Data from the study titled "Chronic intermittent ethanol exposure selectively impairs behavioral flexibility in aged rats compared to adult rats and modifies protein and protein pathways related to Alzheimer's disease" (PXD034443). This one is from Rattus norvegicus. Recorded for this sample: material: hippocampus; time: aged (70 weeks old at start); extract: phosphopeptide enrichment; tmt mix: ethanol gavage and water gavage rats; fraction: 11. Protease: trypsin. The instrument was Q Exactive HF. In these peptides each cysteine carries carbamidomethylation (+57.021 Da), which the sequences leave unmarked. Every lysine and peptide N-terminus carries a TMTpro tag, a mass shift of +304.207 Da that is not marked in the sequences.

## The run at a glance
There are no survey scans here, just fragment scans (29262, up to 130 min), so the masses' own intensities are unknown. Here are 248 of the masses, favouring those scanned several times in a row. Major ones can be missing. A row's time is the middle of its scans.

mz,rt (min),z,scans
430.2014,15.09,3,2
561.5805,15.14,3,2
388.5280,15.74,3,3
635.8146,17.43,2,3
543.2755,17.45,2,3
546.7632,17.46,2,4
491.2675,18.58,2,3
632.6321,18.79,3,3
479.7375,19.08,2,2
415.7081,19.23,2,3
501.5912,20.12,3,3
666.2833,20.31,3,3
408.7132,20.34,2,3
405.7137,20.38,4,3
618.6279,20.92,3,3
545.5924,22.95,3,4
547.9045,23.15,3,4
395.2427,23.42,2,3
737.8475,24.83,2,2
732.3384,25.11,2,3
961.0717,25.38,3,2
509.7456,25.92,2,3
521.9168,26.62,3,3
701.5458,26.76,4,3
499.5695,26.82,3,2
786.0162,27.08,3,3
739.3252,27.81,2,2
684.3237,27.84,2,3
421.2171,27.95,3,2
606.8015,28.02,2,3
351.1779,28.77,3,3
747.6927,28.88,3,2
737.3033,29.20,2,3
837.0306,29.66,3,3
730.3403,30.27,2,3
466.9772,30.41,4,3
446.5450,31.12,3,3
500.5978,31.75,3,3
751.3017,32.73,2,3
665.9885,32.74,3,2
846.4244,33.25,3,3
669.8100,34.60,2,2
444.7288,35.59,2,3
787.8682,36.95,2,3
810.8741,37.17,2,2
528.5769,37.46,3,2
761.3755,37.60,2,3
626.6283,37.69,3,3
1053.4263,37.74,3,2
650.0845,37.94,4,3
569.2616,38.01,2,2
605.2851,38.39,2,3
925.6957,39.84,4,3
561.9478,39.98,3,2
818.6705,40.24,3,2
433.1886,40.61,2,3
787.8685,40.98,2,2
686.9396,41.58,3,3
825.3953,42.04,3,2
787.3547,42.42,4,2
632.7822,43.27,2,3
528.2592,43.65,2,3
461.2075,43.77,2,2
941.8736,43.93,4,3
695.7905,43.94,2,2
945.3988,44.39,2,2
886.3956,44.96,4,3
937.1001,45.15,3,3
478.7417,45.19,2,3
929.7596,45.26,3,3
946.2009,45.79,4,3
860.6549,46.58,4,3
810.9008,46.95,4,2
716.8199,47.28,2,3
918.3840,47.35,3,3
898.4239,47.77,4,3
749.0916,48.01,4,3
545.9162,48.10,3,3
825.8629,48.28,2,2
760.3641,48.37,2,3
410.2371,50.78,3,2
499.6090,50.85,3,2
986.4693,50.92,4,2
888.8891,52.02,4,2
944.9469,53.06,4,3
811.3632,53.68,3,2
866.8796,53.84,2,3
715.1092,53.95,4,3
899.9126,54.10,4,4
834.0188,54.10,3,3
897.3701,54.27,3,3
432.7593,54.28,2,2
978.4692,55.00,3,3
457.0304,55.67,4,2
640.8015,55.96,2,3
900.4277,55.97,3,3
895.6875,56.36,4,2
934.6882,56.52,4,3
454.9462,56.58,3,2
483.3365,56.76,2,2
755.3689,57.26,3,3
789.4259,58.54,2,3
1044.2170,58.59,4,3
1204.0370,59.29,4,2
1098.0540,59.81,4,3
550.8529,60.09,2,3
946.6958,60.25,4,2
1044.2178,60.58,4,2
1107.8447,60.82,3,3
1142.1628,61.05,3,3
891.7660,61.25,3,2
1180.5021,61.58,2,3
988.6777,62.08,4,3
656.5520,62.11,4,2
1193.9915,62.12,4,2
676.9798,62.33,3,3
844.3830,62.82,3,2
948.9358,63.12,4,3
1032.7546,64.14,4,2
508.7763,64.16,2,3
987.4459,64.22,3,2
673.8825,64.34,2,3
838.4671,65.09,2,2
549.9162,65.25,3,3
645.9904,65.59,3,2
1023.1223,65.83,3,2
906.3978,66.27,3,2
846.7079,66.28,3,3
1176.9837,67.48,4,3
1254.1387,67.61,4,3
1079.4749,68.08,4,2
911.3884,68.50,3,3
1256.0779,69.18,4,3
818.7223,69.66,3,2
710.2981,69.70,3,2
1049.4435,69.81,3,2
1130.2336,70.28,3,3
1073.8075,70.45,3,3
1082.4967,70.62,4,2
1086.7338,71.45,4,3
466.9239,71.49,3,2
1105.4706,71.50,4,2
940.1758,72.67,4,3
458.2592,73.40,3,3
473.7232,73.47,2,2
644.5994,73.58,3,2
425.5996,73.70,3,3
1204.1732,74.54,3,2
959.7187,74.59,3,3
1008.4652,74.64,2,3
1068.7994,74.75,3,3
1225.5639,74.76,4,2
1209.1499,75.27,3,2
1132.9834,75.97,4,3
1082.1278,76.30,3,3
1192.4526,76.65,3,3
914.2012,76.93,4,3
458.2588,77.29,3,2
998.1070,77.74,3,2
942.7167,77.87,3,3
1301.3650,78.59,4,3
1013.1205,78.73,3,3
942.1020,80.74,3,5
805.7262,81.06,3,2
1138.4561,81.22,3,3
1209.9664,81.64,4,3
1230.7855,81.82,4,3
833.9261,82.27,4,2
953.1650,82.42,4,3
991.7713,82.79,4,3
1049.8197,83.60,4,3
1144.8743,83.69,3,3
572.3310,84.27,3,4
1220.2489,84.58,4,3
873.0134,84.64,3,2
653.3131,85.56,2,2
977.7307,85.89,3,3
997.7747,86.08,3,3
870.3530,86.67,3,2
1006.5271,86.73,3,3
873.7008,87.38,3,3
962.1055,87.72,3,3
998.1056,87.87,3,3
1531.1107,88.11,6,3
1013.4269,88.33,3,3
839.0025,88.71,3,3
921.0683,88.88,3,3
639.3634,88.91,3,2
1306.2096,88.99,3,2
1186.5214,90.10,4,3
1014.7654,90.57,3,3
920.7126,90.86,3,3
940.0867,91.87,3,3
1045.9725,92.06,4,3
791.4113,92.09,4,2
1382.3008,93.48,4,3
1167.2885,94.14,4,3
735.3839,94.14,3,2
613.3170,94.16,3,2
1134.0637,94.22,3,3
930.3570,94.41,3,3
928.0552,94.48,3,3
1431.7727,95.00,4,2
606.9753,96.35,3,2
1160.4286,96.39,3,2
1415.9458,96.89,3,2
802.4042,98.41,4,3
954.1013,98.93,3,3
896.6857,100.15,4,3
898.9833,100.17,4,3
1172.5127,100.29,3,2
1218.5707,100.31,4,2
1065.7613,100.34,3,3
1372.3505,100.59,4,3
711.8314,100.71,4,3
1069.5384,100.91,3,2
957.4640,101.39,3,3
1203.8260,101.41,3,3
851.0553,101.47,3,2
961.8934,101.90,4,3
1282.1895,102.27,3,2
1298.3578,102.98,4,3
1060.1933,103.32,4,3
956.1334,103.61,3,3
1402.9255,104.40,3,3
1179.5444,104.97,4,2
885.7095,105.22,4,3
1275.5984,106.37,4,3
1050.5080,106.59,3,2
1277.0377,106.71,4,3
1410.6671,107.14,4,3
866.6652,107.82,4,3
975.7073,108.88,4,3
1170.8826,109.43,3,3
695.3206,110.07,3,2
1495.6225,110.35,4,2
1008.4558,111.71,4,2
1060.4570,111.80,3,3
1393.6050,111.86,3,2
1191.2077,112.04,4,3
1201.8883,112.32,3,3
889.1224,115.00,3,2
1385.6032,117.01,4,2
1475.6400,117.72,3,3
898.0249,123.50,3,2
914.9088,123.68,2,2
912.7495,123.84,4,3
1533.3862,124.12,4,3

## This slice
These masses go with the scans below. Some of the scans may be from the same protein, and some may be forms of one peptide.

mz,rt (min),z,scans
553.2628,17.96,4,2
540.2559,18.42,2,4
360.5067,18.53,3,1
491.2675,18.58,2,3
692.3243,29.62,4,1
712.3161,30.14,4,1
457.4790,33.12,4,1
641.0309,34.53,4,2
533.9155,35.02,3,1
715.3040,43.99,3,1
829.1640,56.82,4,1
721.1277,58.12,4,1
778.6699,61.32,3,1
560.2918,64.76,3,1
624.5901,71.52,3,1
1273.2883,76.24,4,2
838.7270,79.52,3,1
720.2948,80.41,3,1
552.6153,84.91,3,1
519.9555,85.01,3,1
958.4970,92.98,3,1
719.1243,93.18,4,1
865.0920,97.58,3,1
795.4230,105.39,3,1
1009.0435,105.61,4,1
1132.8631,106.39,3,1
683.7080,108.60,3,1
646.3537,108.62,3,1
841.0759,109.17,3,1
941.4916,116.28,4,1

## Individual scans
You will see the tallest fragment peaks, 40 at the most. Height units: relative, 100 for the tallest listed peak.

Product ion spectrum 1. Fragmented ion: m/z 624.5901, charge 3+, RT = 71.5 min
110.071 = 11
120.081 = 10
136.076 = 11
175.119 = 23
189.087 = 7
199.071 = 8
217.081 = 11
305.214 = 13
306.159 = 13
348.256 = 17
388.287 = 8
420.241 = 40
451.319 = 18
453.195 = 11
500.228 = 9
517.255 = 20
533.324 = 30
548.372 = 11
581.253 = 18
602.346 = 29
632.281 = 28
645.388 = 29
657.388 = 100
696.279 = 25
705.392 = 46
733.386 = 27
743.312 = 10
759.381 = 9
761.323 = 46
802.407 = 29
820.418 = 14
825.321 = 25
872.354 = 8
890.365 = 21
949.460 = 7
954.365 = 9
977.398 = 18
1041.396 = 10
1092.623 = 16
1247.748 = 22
Ion assignments: 175.119 [y1]; 305.214 [tag ion]; 306.159 [y2]; 420.241 [b1]; 453.195 [y3]; 517.255 [y4-CH4SO]; 533.324 [b2]; 581.253 [y4]; 602.346 [b3-H3PO4]; 632.281 [y5-CH4SO]; 696.279 [y5]; 733.386 [b4-H3PO4]; 761.323 [y6-CH4SO]; 820.418 [b5-H3PO4]; 825.321 [y6]; 890.365 [y7-CH4SO]; 949.460 [b6-H3PO4]; 954.365 [y7]; 977.398 [y8-CH4SO]; 1041.396 [y8]
Top candidate: DLS[Phospho]MSEEDQM[Oxidation]MR
Estimated confidence: 90%
Other candidates: DLS[Phospho]MSEEDQMM[Oxidation]R 5%
The fragments leave the site open.

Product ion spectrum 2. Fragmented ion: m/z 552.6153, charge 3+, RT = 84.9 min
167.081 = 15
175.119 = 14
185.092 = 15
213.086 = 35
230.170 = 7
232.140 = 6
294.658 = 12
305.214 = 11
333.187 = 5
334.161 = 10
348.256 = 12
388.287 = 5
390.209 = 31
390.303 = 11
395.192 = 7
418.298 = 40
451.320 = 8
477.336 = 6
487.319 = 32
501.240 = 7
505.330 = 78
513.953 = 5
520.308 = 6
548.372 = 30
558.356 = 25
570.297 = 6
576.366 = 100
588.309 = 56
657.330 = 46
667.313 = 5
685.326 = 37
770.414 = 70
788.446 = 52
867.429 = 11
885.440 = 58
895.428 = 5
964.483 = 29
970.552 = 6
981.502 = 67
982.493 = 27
Ion assignments: 175.119 [y1]; 185.092 [internal-PD-CO]; 213.086 [internal-PD]; 232.140 [y2]; 294.658 [y6²⁺]; 305.214 [tag ion]; 333.187 [y3]; 390.209 [y4]; 390.303 [a1]; 418.298 [b1]; 477.336 [a2]; 487.319 [b2-H2O]; 505.330 [b2]; 548.372 [a3]; 558.356 [b3-H2O]; 570.297 [y6-H2O]; 576.366 [b3]; 588.309 [y6]; 657.330 [y7-H3PO4]; 770.414 [y8-H3PO4]; 788.446 [b5]; 885.440 [y9-H3PO4]; 970.552 [b7-H3PO4]; 982.493 [y10-H3PO4]
Top candidate: LSAPDLS[Phospho]PTGTGR
Estimated confidence: 99%

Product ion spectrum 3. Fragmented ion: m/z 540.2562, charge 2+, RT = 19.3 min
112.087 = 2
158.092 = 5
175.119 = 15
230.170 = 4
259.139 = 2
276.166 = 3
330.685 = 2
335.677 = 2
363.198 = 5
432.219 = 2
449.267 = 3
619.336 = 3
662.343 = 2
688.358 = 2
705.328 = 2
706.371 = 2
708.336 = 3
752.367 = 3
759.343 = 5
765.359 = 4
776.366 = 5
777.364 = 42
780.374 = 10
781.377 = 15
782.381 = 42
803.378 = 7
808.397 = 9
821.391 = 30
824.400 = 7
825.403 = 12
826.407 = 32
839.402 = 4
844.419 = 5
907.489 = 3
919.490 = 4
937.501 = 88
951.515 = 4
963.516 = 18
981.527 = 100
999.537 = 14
Ion assignments: 112.087 [imm. R-NH3]; 158.092 [y1-NH3]; 175.119 [y1]; 259.139 [y2-NH3]; 276.166 [y2]; 363.198 [y3]; 432.219 [y4-H3PO4]; 449.267 [b2]; 619.336 [b4-H3PO4]; 706.371 [b5-H3PO4]
Top candidate: GSTS[Phospho]STR
Estimated confidence: 70%
Other candidates: GST[Phospho]SSTR 15%
The fragments leave the site open.

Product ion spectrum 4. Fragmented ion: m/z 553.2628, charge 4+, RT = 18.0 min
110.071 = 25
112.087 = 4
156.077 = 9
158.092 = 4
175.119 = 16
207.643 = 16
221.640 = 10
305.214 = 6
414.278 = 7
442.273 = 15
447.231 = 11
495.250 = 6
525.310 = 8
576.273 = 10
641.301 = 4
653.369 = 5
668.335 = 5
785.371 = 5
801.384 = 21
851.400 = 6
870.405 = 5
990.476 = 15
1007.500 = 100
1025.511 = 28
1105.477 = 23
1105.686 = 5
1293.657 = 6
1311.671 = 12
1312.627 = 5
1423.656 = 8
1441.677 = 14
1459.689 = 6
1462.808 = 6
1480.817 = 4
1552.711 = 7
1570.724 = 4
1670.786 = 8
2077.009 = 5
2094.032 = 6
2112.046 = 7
Ion assignments: 110.071 [imm. H]; 112.087 [imm. R-NH3]; 158.092 [y1-NH3]; 175.119 [y1]; 221.640 [b1²⁺]; 305.214 [tag ion]; 414.278 [a1]; 442.273 [b1]; 447.231 [y4]; 525.310 [b2-H2O]; 576.273 [y5]; 641.301 [b14³⁺]; 653.369 [b3-H2O]; 785.371 [y14-H3PO4²⁺]; 801.384 [y7]; 870.405 [y8-H3PO4]; 1311.671 [b9-H3PO4]; 1312.627 [y12-H3PO4]; 1441.677 [y13-H3PO4]; 1670.786 [y15-H3PO4]
Top candidate: HTQENTRAS[Phospho]PQEGTNR
Estimated confidence: 90%

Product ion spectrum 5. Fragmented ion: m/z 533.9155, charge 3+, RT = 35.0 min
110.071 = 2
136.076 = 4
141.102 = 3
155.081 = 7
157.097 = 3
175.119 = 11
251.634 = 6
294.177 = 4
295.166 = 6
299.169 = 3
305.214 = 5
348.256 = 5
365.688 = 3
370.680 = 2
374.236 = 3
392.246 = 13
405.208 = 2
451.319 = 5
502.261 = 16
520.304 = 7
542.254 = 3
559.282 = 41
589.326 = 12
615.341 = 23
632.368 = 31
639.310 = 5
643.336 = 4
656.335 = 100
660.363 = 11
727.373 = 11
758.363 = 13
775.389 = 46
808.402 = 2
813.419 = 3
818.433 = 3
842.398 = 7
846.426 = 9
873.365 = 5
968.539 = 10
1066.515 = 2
Ion assignments: 155.081 [internal-PG]; 175.119 [y1]; 251.634 [y4²⁺]; 305.214 [tag ion]; 392.246 [b1]; 405.208 [y3]; 502.261 [y4]; 520.304 [b2]; 542.254 [y5-NH3]; 559.282 [y5]; 589.326 [b3-H3PO4]; 639.310 [y6-NH3]; 656.335 [y6]; 660.363 [b4-H3PO4]; 727.373 [y7]; 775.389 [b5-H3PO4]; 842.398 [y8]; 846.426 [b6-H3PO4]; 873.365 [b5]
Top candidate: SQS[Phospho]ADAPGPTER
Estimated confidence: 99%

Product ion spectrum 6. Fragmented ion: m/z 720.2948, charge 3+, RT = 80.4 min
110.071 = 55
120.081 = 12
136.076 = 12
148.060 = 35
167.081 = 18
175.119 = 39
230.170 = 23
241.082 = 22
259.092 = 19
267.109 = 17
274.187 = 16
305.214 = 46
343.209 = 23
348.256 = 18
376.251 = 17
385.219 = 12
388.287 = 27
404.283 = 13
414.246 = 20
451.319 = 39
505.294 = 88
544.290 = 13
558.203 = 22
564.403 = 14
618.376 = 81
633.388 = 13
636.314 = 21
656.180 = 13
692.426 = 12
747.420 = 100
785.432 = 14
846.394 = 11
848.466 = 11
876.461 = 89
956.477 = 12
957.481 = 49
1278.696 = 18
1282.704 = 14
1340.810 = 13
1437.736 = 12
Ion assignments: no assignments
Top candidate: no confident match

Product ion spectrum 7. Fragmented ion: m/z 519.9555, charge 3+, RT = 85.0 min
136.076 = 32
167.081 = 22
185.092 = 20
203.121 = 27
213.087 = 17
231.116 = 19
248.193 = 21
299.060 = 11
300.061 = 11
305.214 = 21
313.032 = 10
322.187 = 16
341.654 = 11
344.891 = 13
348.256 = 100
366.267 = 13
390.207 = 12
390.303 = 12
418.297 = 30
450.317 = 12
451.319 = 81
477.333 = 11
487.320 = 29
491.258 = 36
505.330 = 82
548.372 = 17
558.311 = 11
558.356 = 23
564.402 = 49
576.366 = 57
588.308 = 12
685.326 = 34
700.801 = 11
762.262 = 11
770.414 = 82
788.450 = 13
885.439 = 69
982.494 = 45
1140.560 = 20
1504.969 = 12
Compared with scan 2, the neutral mass is about 97.98 Da lighter. Shared peaks include that scan's b1, b2, b3, b5, y4 and y6.
Ion assignments: 167.081 [internal-S[Dehydrated]P]; 185.092 [internal-PD-CO]; 213.087 [internal-PD]; 305.214 [tag ion]; 390.207 [y4]; 390.303 [a1]; 418.297 [b1]; 477.333 [a2]; 487.320 [b2-H2O]; 491.258 [y5]; 505.330 [b2]; 548.372 [a3]; 558.356 [b3-H2O]; 576.366 [b3]; 588.308 [y6]; 770.414 [y8]; 788.450 [b5]; 885.439 [y9]; 982.494 [y10]; 1140.560 [y12]
Top candidate: LSAPDLS[Dehydrated]PTGTGR
Estimated confidence: 90%

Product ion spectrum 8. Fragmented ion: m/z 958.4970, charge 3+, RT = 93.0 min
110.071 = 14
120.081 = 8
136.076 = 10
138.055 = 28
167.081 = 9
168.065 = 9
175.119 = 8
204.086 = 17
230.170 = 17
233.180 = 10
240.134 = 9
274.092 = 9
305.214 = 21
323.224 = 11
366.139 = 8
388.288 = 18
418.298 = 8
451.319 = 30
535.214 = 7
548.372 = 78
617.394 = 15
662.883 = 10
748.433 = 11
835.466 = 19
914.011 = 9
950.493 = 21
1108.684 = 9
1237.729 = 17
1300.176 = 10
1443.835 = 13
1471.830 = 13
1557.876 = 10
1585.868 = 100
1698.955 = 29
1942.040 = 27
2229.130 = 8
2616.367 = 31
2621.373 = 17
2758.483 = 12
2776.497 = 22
Ion assignments: 120.081 [imm. F]; 305.214 [tag ion]; 418.298 [b1]; 451.319 [y1]; 548.372 [y2]; 617.394 [y3-H3PO4]; 662.883 [b6²⁺]; 748.433 [y4-H3PO4]; 835.466 [y5-H3PO4]; 914.011 [b10²⁺]; 1108.684 [b4]; 1237.729 [b5]; 1443.835 [a7]; 1471.830 [b7]; 1557.876 [a8]; 1585.868 [b8]; 1698.955 [b9]
Top candidate: LKEEESFNIQNSMS[Phospho]PK
Estimated confidence: 90%

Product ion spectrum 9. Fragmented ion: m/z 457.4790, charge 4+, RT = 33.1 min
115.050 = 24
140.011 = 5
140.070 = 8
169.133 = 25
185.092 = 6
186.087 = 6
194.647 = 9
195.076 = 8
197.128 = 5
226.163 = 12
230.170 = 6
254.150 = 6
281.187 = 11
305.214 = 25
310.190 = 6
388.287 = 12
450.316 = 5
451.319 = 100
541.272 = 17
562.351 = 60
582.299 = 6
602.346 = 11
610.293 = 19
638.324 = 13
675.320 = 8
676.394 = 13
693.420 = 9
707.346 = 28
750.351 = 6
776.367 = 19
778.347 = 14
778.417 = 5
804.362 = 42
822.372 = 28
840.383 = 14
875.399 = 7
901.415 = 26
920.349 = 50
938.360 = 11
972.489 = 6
Ion assignments: no assignments
Top candidate: unidentified

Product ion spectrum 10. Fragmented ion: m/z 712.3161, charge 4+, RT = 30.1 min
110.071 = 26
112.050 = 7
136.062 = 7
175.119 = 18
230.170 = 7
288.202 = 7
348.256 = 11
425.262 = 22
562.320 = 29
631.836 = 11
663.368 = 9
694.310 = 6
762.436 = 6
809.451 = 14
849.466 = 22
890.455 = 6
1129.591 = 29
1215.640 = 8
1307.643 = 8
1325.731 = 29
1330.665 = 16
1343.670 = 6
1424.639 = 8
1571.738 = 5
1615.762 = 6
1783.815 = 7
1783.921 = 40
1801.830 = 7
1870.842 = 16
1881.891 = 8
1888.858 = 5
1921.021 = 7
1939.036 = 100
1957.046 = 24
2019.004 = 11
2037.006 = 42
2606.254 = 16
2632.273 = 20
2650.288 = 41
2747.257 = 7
Ion assignments: 110.071 [imm. H]; 175.119 [y1]; 288.202 [y2]; 425.262 [y3]; 562.320 [y4]; 663.368 [y5]; 762.436 [y6]; 849.466 [y7]; 1215.640 [b7-H3PO4]; 1330.665 [b8-H3PO4]
Top candidate: ERREEQT[Phospho]DTS[Phospho]DGESVTHHIR
Estimated confidence: 40%
Other candidates: ERREEQTDT[Phospho]S[Phospho]DGESVTHHIR 25%; ERREEQT[Phospho]DT[Phospho]SDGESVTHHIR 20%; something else 15%
The fragments leave the site open.

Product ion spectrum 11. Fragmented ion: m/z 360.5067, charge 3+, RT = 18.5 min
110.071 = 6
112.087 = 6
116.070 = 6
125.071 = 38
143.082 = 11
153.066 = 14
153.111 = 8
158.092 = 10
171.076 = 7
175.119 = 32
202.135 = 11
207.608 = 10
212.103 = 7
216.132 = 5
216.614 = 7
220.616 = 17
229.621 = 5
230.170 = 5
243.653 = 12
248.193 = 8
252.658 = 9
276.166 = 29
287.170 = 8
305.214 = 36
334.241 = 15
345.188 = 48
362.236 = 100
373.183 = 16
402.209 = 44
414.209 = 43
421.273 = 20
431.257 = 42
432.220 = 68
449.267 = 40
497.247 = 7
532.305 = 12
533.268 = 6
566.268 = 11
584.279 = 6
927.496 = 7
Ion assignments: 112.087 [imm. R-NH3]; 158.092 [y1-NH3]; 175.119 [y1]; 216.614 [y4-H3PO4²⁺]; 276.166 [y2]; 305.214 [tag ion]; 334.241 [a1]; 345.188 [y3-H3PO4]; 362.236 [b1]; 421.273 [a2]; 431.257 [b2-H2O]; 432.220 [y4-H3PO4]; 449.267 [b2]; 532.305 [b3-H2O]; 533.268 [y5-H3PO4]
Top candidate: GSTSS[Phospho]TR
Estimated confidence: 75%
Other candidates: GSTS[Phospho]STR 20%
The fragments leave the site open.

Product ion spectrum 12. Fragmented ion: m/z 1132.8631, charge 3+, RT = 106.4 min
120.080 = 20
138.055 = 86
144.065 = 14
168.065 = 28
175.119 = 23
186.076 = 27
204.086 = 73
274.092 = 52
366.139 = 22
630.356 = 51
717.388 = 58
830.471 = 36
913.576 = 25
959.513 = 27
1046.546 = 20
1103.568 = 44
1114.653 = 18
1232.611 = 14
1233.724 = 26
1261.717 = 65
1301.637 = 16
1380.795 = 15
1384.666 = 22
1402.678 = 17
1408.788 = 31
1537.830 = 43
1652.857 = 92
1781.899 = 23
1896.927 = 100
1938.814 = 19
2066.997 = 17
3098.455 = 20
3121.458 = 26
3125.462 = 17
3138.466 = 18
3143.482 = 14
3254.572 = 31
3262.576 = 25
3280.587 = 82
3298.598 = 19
Ion assignments: 120.080 [imm. F]; 175.119 [y1]; 630.356 [y6]; 717.388 [y7]; 830.471 [y8]; 913.576 [b5]; 959.513 [y9]; 1046.546 [y10]; 1103.568 [y11]; 1114.653 [b8]; 1232.611 [y12]; 1233.724 [a9]; 1261.717 [b9]; 1301.637 [y13-H3PO4]; 1380.795 [a10]; 1402.678 [y14-H3PO4]; 1408.788 [b10]; 1537.830 [b11]; 1652.857 [b12]; 1781.899 [b13]; 1896.927 [b14]; 2066.997 [b16-H3PO4]
Top candidate: RPLLEGSGFFEDEDTS[Phospho]EGSELSPASSLR
Estimated confidence: 98%

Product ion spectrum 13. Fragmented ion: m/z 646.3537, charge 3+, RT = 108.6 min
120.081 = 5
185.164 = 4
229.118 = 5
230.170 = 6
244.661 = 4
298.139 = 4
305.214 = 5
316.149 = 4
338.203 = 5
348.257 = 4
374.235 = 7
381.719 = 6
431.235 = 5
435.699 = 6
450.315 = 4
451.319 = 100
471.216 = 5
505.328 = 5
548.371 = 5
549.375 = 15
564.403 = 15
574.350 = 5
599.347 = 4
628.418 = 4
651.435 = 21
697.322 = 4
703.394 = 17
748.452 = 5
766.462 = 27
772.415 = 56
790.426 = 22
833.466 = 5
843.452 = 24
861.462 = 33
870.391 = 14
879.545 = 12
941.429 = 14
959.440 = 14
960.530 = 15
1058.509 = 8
Ion assignments: 229.118 [internal-LD]; 298.139 [internal-LDS-H2O]; 305.214 [tag ion]; 316.149 [internal-LDS]; 451.319 [y1]; 505.328 [b2]; 564.403 [y2]; 574.350 [b3-H3PO4]; 651.435 [y3]; 703.394 [b4-H3PO4]; 748.452 [y4-H2O]; 766.462 [y4]; 790.426 [b5-H3PO4]; 861.462 [b6-H3PO4]; 870.391 [b5-H2O]; 879.545 [y5]; 941.429 [b6-H2O]; 959.440 [b6]; 960.530 [b7-H3PO4]; 1058.509 [b7]
Top candidate: SLS[Phospho]ESAVLDSIK
Estimated confidence: 95%

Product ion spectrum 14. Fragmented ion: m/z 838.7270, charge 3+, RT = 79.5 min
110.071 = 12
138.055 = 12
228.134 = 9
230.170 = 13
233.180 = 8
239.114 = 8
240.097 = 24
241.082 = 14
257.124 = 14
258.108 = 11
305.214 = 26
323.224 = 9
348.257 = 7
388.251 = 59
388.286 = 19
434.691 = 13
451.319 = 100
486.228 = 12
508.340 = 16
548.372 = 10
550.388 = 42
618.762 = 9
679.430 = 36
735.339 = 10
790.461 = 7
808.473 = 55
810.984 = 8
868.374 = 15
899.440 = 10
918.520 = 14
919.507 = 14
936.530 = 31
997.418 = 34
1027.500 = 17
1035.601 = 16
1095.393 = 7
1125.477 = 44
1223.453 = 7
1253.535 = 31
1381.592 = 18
Ion assignments: 228.134 [internal-QV]; 240.097 [internal-EQ-H2O]; 257.124 [internal-QQ]; 258.108 [internal-EQ]; 305.214 [tag ion]; 451.319 [y1]; 486.228 [b1]; 550.388 [y2]; 679.430 [y3]; 790.461 [y4-H2O]; 808.473 [y4]; 868.374 [b5-H3PO4]; 918.520 [y5-H2O]; 919.507 [y5-NH3]; 936.530 [y5]; 997.418 [b6-H3PO4]; 1035.601 [y6]; 1095.393 [b6]; 1125.477 [b7-H3PO4]; 1223.453 [b7]; 1253.535 [b8-H3PO4]; 1381.592 [b9-H3PO4]
Top candidate: T[Phospho]PS[Phospho]TDEQQQVQEEVK
Estimated confidence: 60%
Other candidates: T[Phospho]PST[Phospho]DEQQQVQEEVK 40%
The fragments leave the site open.

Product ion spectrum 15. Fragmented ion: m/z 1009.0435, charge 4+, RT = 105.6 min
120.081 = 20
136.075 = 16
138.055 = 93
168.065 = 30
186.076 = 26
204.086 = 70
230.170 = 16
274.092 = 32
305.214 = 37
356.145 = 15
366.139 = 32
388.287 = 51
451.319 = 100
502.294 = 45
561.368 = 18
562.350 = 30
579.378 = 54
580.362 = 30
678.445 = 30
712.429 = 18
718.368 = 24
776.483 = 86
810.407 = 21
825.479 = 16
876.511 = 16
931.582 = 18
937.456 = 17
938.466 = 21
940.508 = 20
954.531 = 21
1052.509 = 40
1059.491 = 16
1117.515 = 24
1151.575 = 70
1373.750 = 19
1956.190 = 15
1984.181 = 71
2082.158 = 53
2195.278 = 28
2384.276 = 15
Ion assignments: 136.075 [imm. Y]; 305.214 [tag ion]; 451.319 [y1]; 502.294 [b2-H3PO4]; 561.368 [y2-H2O]; 562.350 [y2-NH3]; 579.378 [y2]; 678.445 [y3]; 712.429 [b4-H3PO4]; 810.407 [b4]; 825.479 [y4]; 876.511 [y5-CH4SO]; 938.466 [b5]; 940.508 [y5]; 954.531 [b6-H3PO4]; 1052.509 [b6]; 1151.575 [b7]; 1984.181 [b13-H3PO4]; 2082.158 [b13]; 2195.278 [b15-H3PO4]; 2384.276 [y15]
Top candidate: S[Phospho]QPLQNVSAVLQKPNPLYNQNADM[Oxidation]VQK
Estimated confidence: 99%

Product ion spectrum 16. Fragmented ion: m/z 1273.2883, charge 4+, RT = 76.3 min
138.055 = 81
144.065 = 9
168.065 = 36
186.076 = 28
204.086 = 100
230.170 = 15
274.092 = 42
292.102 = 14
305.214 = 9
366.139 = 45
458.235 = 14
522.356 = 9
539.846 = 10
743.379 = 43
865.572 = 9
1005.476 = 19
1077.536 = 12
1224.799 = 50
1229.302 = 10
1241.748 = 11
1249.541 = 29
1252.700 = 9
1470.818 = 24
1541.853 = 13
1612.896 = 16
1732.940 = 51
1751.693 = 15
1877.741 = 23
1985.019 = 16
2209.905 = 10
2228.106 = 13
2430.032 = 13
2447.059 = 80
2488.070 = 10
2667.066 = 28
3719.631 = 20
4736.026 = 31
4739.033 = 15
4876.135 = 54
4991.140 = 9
Ion assignments: 305.214 [tag ion]; 458.235 [y4]; 539.846 [b4²⁺]; 743.379 [y6]; 865.572 [b2]; 1005.476 [y8]; 1241.748 [b5]; 1249.541 [y10]; 1470.818 [b7]; 1541.853 [b8]; 1612.896 [b9]; 1751.693 [y14]; 1877.741 [y16-H3PO4]; 1985.019 [b12]; 2228.106 [b14]
Top candidate: KQVNYNDAAQEDQDNQS[Phospho]EYSVGS[Phospho]EEEDEDFDERPEGR
Estimated confidence: 40%
Other candidates: KQVNYNDAAQEDQDNQSEYS[Phospho]VGS[Phospho]EEEDEDFDERPEGR 30%; KQVNYNDAAQEDQDNQSEY[Phospho]SVGS[Phospho]EEEDEDFDERPEGR 10%; something else 20%
The fragments leave the site open.

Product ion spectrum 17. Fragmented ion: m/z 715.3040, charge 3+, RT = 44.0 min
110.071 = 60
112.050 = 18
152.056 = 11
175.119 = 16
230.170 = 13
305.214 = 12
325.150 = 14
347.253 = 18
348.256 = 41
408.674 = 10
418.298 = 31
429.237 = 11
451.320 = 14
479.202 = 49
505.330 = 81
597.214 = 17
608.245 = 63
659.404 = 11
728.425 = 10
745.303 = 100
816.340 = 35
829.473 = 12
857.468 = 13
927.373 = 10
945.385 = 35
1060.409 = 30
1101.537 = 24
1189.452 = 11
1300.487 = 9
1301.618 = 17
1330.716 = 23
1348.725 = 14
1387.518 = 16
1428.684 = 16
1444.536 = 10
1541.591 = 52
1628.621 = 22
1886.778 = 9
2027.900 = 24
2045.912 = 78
Ion assignments: 110.071 [imm. H]; 175.119 [y1]; 305.214 [tag ion]; 408.674 [y7²⁺]; 418.298 [b1]; 479.202 [y4]; 505.330 [b2]; 608.245 [y5]; 659.404 [b4]; 728.425 [b5-H3PO4]; 745.303 [y6]; 816.340 [y7]; 857.468 [b6-H3PO4]; 927.373 [y8-H2O]; 945.385 [y8]; 1060.409 [y9]; 1101.537 [b8-H3PO4]; 1189.452 [y10]; 1300.487 [y11-H2O]; 1301.618 [b10-H3PO4]; 1387.518 [y12-H3PO4]; 1444.536 [y13-H3PO4]; 1541.591 [y14-H3PO4]; 1628.621 [y15-H3PO4]
Top candidate: LSPGS[Phospho]EEDEAHEGCSR
Estimated confidence: 99%

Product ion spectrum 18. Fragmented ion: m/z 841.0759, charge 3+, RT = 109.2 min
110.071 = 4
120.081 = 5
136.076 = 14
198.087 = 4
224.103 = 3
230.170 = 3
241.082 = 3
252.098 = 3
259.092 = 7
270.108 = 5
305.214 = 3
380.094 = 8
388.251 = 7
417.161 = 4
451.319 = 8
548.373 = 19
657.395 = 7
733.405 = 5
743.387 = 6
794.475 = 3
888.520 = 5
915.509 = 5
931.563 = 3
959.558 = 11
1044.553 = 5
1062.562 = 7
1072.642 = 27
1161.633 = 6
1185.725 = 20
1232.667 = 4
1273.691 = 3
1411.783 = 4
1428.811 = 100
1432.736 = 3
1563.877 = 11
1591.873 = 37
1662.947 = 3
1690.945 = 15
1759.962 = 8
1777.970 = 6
Ion assignments: 136.076 [imm. Y]; 259.092 [y2-H2O]; 305.214 [tag ion]; 417.161 [y4-H3PO4]; 657.395 [b9²⁺]; 888.520 [b5]; 931.563 [a6]; 959.558 [b6]; 1072.642 [b7]; 1185.725 [b8]; 1411.783 [b10-NH3]; 1428.811 [b10]; 1563.877 [a11]; 1591.873 [b11]; 1662.947 [a12]; 1690.945 [b12]; 1759.962 [b13-H2O]; 1777.970 [b13]
Top candidate: RAEVQALLQDYVSTQS[Phospho]AEE
Estimated confidence: 65%
Other candidates: RAEVQALLQDYVS[Phospho]TQSAEE 20%; RAEVQALLQDYVST[Phospho]QSAEE 15%
The fragments leave the site open.

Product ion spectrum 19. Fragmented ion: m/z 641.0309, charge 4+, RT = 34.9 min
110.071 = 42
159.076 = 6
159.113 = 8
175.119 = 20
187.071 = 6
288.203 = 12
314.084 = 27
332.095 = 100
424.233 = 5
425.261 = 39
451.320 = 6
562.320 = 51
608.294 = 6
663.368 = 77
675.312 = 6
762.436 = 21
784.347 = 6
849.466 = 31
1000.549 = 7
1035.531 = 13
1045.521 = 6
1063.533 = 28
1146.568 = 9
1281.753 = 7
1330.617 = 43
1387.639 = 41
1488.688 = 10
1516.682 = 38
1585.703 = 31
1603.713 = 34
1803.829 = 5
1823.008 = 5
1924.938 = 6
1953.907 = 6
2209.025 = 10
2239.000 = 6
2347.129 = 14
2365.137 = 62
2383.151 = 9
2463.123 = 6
Ion assignments: 110.071 [imm. H]; 159.076 [internal-GE-CO]; 175.119 [y1]; 187.071 [internal-GE]; 288.203 [y2]; 424.233 [b4²⁺]; 425.261 [y3]; 562.320 [y4]; 663.368 [y5]; 762.436 [y6]; 849.466 [y7]; 1035.531 [y9]; 1045.521 [b6-H2O]; 1063.533 [b6]; 1146.568 [b7-H3PO4]
Top candidate: REEQTDT[Phospho]S[Phospho]DGESVTHHIR
Estimated confidence: 95%

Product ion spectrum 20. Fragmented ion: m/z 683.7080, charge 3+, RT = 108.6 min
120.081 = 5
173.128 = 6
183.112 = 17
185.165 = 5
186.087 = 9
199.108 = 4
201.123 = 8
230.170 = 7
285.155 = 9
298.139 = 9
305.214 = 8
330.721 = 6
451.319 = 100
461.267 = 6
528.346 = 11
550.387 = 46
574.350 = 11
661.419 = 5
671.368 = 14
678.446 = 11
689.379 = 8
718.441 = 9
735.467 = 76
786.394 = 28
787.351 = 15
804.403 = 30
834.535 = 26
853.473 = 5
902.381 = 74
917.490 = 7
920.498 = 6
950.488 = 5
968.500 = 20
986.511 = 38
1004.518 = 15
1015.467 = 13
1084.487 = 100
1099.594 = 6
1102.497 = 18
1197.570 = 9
Ion assignments: 173.128 [internal-LS-CO]; 183.112 [internal-LS-H2O]; 186.087 [internal-GQ]; 201.123 [internal-LS]; 285.155 [internal-VGQ]; 305.214 [tag ion]; 451.319 [y1]; 461.267 [b2-H3PO4]; 550.387 [y2]; 574.350 [b3-H3PO4]; 661.419 [y3-NH3]; 678.446 [y3]; 689.379 [b4-H3PO4]; 718.441 [y4-NH3]; 735.467 [y4]; 787.351 [b4]; 804.403 [b5-H3PO4]; 834.535 [y5]; 902.381 [b5]; 917.490 [b6-H3PO4]; 1004.518 [b7-H3PO4]; 1015.467 [b6]; 1084.487 [b7-H2O]; 1102.497 [b7]; 1197.570 [b8-H2O]
Top candidate: SS[Phospho]LDDLSIVGQVK
Estimated confidence: 65%
Other candidates: S[Phospho]SLDDLSIVGQVK 35%
The fragments leave the site open.

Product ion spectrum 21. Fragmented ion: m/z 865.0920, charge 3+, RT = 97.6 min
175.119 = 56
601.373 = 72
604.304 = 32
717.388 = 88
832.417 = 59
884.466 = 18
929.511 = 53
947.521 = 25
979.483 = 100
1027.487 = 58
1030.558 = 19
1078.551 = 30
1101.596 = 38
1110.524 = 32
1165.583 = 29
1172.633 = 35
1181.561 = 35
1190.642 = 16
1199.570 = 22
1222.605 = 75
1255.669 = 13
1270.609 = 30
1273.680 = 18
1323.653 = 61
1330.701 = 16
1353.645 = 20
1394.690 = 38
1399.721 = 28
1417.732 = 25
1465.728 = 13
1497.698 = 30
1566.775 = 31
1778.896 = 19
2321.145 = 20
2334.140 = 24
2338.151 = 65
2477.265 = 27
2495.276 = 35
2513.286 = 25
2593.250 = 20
Ion assignments: 175.119 [y1]; 601.373 [b3-H3PO4]; 604.304 [y5]; 717.388 [y6]; 832.417 [y7]; 929.511 [b7-H3PO4]; 979.483 [y8]; 1027.487 [b7]; 1030.558 [b8-H3PO4]; 1078.551 [y9]; 1101.596 [b9-H3PO4]; 1110.524 [b8-H2O]; 1165.583 [y10]; 1172.633 [b10-H3PO4]; 1181.561 [b9-H2O]; 1199.570 [b9]; 1222.605 [y11]; 1270.609 [b10]; 1273.680 [b11-H3PO4]; 1323.653 [y12]; 1330.701 [b12-H3PO4]; 1353.645 [b11-H2O]; 1394.690 [y13]; 1417.732 [b13-H3PO4]; 1465.728 [y14]; 1497.698 [b13-H2O]; 1566.775 [y15]; 1778.896 [b16-H3PO4]; 2593.250 [p]
Top candidate: RGT[Phospho]GGVDTAATGSVFDISNLDR
Estimated confidence: 99%

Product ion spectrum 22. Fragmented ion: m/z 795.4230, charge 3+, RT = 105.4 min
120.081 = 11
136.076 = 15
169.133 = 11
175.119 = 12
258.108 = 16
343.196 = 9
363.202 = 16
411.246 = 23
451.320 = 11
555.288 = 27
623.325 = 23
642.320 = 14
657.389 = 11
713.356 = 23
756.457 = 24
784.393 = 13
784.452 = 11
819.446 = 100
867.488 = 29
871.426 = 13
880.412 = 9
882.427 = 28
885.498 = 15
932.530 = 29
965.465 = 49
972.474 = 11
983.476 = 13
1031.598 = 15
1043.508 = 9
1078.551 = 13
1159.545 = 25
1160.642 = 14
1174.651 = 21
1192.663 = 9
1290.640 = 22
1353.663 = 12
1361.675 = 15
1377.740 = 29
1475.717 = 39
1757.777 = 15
Ion assignments: 175.119 [y1]; 258.108 [internal-QE]; 343.196 [internal-TIQ]; 411.246 [y3]; 623.325 [y5]; 784.452 [b5-H3PO4]; 819.446 [y7]; 882.427 [b5]; 885.498 [b6-H3PO4]; 932.530 [y8]; 965.465 [b6-H2O]; 983.476 [b6]; 1031.598 [y9]; 1078.551 [b7-H2O]; 1160.642 [y10]; 1353.663 [b9]
Top candidate: VDS[Phospho]PVTIQEVLPVPDHVR
Estimated confidence: 99%

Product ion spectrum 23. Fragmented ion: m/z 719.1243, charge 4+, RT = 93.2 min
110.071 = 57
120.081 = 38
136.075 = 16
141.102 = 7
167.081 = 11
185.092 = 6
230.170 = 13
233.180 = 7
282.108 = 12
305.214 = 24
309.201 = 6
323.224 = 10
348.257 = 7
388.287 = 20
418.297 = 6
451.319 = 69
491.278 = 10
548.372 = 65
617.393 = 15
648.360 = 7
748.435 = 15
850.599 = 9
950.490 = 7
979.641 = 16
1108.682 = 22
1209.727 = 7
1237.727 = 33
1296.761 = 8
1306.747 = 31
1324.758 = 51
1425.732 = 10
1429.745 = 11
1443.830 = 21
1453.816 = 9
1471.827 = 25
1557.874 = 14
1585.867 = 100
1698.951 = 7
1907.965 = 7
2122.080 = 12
The same neutral mass as scan 8, at another charge and at about the same time. Recurring here: that scan's b1, b4, b5, b7, b8, b9, y1 and y2.
Ion assignments: 120.081 [imm. F]; 305.214 [tag ion]; 309.201 [y3-H3PO4²⁺]; 418.297 [b1]; 451.319 [y1]; 548.372 [y2]; 617.393 [y3-H3PO4]; 748.435 [y4-H3PO4]; 850.599 [b2]; 979.641 [b3]; 1108.682 [b4]; 1209.727 [a5]; 1237.727 [b5]; 1296.761 [a6]; 1306.747 [b6-H2O]; 1324.758 [b6]; 1443.830 [a7]; 1453.816 [b7-H2O]; 1471.827 [b7]; 1557.874 [a8]; 1585.867 [b8]; 1698.951 [b9]
Top candidate: LKEEESFNIQNSMS[Phospho]PK
Estimated confidence: 90%

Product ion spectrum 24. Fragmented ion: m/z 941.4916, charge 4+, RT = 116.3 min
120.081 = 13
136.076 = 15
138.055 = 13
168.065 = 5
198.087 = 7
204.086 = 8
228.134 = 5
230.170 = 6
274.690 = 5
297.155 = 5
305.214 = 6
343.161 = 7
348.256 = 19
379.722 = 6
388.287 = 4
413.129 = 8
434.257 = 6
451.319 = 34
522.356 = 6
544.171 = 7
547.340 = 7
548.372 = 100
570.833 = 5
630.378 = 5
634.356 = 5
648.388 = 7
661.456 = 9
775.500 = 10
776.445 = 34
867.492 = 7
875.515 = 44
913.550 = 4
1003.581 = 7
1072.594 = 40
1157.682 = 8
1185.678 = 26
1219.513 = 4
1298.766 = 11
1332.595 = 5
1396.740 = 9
Ion assignments: 136.076 [imm. Y]; 228.134 [internal-QV]; 274.690 [y2²⁺]; 305.214 [tag ion]; 343.161 [internal-NDI]; 434.257 [b1]; 451.319 [y1]; 547.340 [b2]; 548.372 [y2]; 630.378 [b3-H2O]; 648.388 [b3]; 661.456 [y3]; 775.500 [y4]; 776.445 [b4]; 875.515 [b5]; 1003.581 [b6]; 1072.594 [b7-H3PO4]; 1185.678 [b8-H3PO4]; 1298.766 [b9-H3PO4]; 1396.740 [b9]
Top candidate: EITQVQS[Phospho]LIQDTNDINDITYADLNLPK
Estimated confidence: 95%

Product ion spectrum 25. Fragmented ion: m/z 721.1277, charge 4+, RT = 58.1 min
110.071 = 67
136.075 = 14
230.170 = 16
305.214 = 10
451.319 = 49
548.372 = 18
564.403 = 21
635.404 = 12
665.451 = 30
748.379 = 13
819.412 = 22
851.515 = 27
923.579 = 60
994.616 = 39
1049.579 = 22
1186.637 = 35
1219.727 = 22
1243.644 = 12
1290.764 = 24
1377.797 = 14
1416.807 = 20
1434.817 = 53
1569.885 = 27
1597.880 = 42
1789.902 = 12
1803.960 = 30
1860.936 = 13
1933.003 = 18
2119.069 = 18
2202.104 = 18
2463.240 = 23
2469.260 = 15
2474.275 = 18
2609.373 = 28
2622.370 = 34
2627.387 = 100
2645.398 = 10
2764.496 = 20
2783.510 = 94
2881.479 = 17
Ion assignments: 110.071 [imm. H]; 136.075 [imm. Y]; 305.214 [tag ion]; 451.319 [y1]; 564.403 [y2]; 665.451 [y3]; 851.515 [y5]; 923.579 [b3]; 994.616 [b4]; 1049.579 [y7-H3PO4]; 1186.637 [y8-H3PO4]; 1219.727 [b6]; 1290.764 [b7]; 1377.797 [b8]; 1416.807 [b9-H2O]; 1434.817 [b9]; 1569.885 [a10]; 1597.880 [b10]; 1789.902 [y14-H3PO4]; 1803.960 [b12-H3PO4]; 1860.936 [y15-H3PO4]; 1933.003 [b13-H3PO4]; 2119.069 [b15-H3PO4]; 2881.479 [p]
Top candidate: KADAPQASGYHS[Phospho]EGETLK
Estimated confidence: 99%

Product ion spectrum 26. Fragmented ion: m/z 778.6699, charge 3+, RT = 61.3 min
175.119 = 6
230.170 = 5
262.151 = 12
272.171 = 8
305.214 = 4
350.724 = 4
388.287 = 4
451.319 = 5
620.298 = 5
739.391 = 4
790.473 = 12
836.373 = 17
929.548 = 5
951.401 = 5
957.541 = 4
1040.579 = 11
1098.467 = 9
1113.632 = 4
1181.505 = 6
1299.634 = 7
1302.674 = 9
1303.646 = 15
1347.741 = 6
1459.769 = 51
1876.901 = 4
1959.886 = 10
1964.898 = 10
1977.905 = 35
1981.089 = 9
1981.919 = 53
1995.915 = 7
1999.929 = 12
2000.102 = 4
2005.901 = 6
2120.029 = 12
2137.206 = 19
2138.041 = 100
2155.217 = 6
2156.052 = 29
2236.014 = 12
Ion assignments: 175.119 [y1]; 262.151 [y2]; 305.214 [tag ion]; 350.724 [b4-H3PO4²⁺]; 620.298 [y5]; 836.373 [y7]; 951.401 [y8]; 957.541 [b6-H3PO4]; 1098.467 [y9]; 1181.505 [y10-H3PO4]
Top candidate: GLS[Phospho]RQET[Phospho]FDSETQESR
Estimated confidence: 90%

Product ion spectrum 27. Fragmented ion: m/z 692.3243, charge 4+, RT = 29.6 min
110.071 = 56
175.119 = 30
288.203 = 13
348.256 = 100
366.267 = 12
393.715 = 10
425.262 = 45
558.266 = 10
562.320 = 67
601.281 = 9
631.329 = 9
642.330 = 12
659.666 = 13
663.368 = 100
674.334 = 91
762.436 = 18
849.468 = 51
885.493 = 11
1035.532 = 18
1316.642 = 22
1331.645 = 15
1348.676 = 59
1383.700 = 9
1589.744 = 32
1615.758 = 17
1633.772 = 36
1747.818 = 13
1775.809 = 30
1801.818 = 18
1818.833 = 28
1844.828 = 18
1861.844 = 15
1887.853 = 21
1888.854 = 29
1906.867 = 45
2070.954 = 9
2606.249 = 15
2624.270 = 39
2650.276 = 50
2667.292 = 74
Against scan 19, this peptide measures about 205.17 Da heavier. The peaks in common include scan 19's y1, y2, y3, y4, y5, y6, y7 and y9.
Ion assignments: 110.071 [imm. H]; 175.119 [y1]; 288.203 [y2]; 425.262 [y3]; 562.320 [y4]; 663.368 [y5]; 762.436 [y6]; 849.468 [y7]; 1035.532 [y9]; 1331.645 [b8-NH3]; 1348.676 [b8]; 1633.772 [b11-H3PO4]; 1906.867 [b14-H3PO4]
Top candidate: ERREEQTDTS[Phospho]DGESVTHHIR
Estimated confidence: 75%
Other candidates: ERREEQTDT[Phospho]SDGESVTHHIR 10%; something else 15%
The fragments leave the site open.

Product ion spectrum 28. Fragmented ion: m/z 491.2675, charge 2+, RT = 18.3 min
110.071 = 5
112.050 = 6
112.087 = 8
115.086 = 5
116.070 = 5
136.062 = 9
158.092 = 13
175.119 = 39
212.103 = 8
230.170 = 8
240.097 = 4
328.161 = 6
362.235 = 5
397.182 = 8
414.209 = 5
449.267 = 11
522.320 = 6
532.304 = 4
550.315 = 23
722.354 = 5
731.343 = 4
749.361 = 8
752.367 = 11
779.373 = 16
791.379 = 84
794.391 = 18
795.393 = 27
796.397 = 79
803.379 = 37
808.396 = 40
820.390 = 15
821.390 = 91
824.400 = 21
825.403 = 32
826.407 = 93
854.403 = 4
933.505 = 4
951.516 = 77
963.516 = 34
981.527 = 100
Ion assignments: 112.087 [imm. R-NH3]; 158.092 [y1-NH3]; 175.119 [y1]; 328.161 [y3-NH3]; 362.235 [b1]; 414.209 [y4-H2O]; 449.267 [b2]; 522.320 [a3]; 532.304 [b3-H2O]; 550.315 [b3]; 981.527 [p]
Top candidate: GSTSS[Dehydrated]TR
Estimated confidence: 25%
Other candidates: GSTSST[Dehydrated]R 5%; GSTS[Dehydrated]STR 5%; something else 65%
The fragments leave the site open.

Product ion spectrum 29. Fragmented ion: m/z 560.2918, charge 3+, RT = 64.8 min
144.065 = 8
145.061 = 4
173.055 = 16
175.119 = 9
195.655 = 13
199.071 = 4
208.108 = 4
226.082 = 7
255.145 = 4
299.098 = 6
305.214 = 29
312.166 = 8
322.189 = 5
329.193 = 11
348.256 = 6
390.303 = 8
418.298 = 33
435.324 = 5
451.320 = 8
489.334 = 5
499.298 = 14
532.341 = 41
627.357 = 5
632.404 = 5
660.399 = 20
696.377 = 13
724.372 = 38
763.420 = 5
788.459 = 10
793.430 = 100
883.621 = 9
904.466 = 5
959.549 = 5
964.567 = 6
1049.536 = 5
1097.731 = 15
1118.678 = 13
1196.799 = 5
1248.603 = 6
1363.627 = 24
Ion assignments: 175.119 [y1]; 255.145 [y2-NH3]; 305.214 [tag ion]; 312.166 [y3-NH3]; 329.193 [y3]; 390.303 [a1]; 418.298 [b1]; 499.298 [y5]; 532.341 [b2]; 627.357 [y6]; 632.404 [a3]; 660.399 [b3]; 696.377 [y7-H3PO4]; 788.459 [b4]; 793.430 [y8-H3PO4]
Top candidate: LNQQPS[Phospho]QGLGPR
Estimated confidence: 99%

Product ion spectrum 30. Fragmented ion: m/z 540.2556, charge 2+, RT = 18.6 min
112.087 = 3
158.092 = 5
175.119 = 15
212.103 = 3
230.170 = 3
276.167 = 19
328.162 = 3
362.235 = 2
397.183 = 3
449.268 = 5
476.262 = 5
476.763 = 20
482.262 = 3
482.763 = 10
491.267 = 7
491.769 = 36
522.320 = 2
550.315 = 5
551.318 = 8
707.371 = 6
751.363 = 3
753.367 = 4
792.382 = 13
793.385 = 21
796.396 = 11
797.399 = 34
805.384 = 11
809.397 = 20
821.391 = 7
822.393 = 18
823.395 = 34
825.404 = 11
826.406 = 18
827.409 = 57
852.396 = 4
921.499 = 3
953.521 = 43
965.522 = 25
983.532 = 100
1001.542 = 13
Ion assignments: 112.087 [imm. R-NH3]; 158.092 [y1-NH3]; 175.119 [y1]; 276.167 [y2]; 362.235 [b1]; 449.268 [b2]; 491.267 [p-H3PO4²⁺]; 522.320 [a3]; 550.315 [b3]
Top candidate: GSTSS[Phospho]TR
Estimated confidence: 65%
Other candidates: GSTS[Phospho]STR 25%; something else 10%
The fragments leave the site open.

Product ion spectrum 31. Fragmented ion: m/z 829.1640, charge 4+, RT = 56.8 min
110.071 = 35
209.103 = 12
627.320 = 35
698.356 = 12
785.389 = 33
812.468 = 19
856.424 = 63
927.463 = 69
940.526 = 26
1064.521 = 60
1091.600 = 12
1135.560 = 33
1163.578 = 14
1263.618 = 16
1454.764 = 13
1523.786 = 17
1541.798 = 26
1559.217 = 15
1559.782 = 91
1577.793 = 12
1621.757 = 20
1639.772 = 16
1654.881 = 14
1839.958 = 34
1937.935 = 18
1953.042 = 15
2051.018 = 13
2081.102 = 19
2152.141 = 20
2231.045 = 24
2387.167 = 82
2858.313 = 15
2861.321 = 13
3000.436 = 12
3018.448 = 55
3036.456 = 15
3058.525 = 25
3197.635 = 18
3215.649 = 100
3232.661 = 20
Ion assignments: 110.071 [imm. H]; 209.103 [internal-AH]; 627.320 [y6]; 698.356 [y7]; 785.389 [y8]; 812.468 [b5-H3PO4]; 856.424 [y9]; 927.463 [y10]; 940.526 [b6-H3PO4]; 1064.521 [y11]; 1135.560 [b7]; 1263.618 [y13]; 1454.764 [b11-H3PO4]; 1541.798 [b12-H3PO4]; 1621.757 [b12-H2O]; 1639.772 [b12]; 1654.881 [b13-H3PO4]; 1839.958 [b15-H3PO4]; 1937.935 [b15]; 1953.042 [b16-H3PO4]; 2051.018 [b16]; 2081.102 [b17-H3PO4]; 2152.141 [b18-H3PO4]; 2387.167 [b19]
Top candidate: GRQPS[Phospho]QPTTSQSLGQLQAHAASAPGSNPR
Estimated confidence: 80%
Other candidates: GRQPSQPTTS[Phospho]QSLGQLQAHAASAPGSNPR 5%
The fragments leave the site open.

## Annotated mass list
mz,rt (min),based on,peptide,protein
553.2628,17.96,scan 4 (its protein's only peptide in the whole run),HTQENTRAS[Phospho]PQEGTNR,Ehmt1 (rests on one peptide)
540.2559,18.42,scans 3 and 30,GSTS[Phospho]STR (site uncertain),Sirpa
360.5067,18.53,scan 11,GSTSS[Phospho]TR (site uncertain),Sirpa
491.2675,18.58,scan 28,GSTSS[Dehydrated]TR (only a guess),"Sirpa, if the peptide is right"
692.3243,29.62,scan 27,ERREEQTDTS[Phospho]DGESVTHHIR (site uncertain),Gnl1
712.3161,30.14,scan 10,ERREEQT[Phospho]DTS[Phospho]DGESVTHHIR (site uncertain),Gnl1
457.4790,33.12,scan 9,unassigned,-
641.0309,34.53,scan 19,REEQTDT[Phospho]S[Phospho]DGESVTHHIR,Gnl1
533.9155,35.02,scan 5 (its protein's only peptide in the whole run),SQS[Phospho]ADAPGPTER,Homer3 (rests on one peptide)
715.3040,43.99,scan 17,LSPGS[Phospho]EEDEAHEGCSR,Syt7 (or a close relative)
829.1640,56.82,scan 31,GRQPS[Phospho]QPTTSQSLGQLQAHAASAPGSNPR (site uncertain),Syt7 (or a close relative)
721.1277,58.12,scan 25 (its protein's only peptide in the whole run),KADAPQASGYHS[Phospho]EGETLK,Usp54 (rests on one peptide)
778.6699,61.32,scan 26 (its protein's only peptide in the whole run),GLS[Phospho]RQET[Phospho]FDSETQESR,Cacnb2 (rests on one peptide)
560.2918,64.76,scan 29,LNQQPS[Phospho]QGLGPR,Gnl1
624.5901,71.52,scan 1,DLS[Phospho]MSEEDQM[Oxidation]MR (site uncertain),Huwe1
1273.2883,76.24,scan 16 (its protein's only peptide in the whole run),KQVNYNDAAQEDQDNQS[Phospho]EYSVGS[Phospho]EEEDEDFDERPEGR (site uncertain),Chd3 (rests on one peptide)
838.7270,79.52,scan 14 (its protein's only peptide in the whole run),T[Phospho]PS[Phospho]TDEQQQVQEEVK (site uncertain),C9h2orf88 (rests on one peptide)
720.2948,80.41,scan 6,unassigned,-
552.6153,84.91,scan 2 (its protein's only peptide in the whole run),LSAPDLS[Phospho]PTGTGR,Sorbs2 (rests on one peptide)
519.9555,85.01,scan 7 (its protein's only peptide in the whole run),LSAPDLS[Dehydrated]PTGTGR,Sorbs2 (rests on one peptide)
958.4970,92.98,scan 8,LKEEESFNIQNSMS[Phospho]PK,Cspg5
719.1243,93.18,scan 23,LKEEESFNIQNSMS[Phospho]PK,Cspg5
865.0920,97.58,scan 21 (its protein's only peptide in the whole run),RGT[Phospho]GGVDTAATGSVFDISNLDR,a variant or close relative of Ckmt1 (rests on one peptide)
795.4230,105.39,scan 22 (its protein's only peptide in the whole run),VDS[Phospho]PVTIQEVLPVPDHVR,Nbr1 (rests on one peptide)
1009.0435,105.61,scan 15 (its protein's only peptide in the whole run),S[Phospho]QPLQNVSAVLQKPNPLYNQNADM[Oxidation]VQK,"RCG33497, isoform CRA_a (A6HDQ0) (rests on one peptide)"
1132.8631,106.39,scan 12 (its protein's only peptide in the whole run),RPLLEGSGFFEDEDTS[Phospho]EGSELSPASSLR,Pcnx3 (rests on one peptide)
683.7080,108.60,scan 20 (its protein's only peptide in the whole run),SS[Phospho]LDDLSIVGQVK (site uncertain),Abhd6 (rests on one peptide)
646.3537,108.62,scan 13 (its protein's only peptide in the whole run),SLS[Phospho]ESAVLDSIK,Dock3 (rests on one peptide)
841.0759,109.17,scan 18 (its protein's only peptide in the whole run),RAEVQALLQDYVSTQS[Phospho]AEE (site uncertain),Aarsd1 (rests on one peptide)
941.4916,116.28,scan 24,EITQVQS[Phospho]LIQDTNDINDITYADLNLPK,Sirpa

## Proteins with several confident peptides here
- Scans 3, 11, 24 and 30: 2 peptides of Tyrosine-protein phosphatase non-receptor type substrate 1 (Sirpa, Q499T3). These scans cover residues 405-411 and 421-447 of its 513 residues. Scan 28 may belong here too.
- Scans 10, 19, 27 and 29: 3 peptides of Guanine nucleotide-binding protein-like 1 (Gnl1, Q6MG06). These scans cover residues 42-61 and 63-74 of its 607 residues.
- Scans 17 and 31: 2 peptides of Isoform 2 of Synaptotagmin-7 (Syt7, Q62747-2). These scans cover residues 238-266 and 402-417 of its 687 residues. Each could also come from a close relative.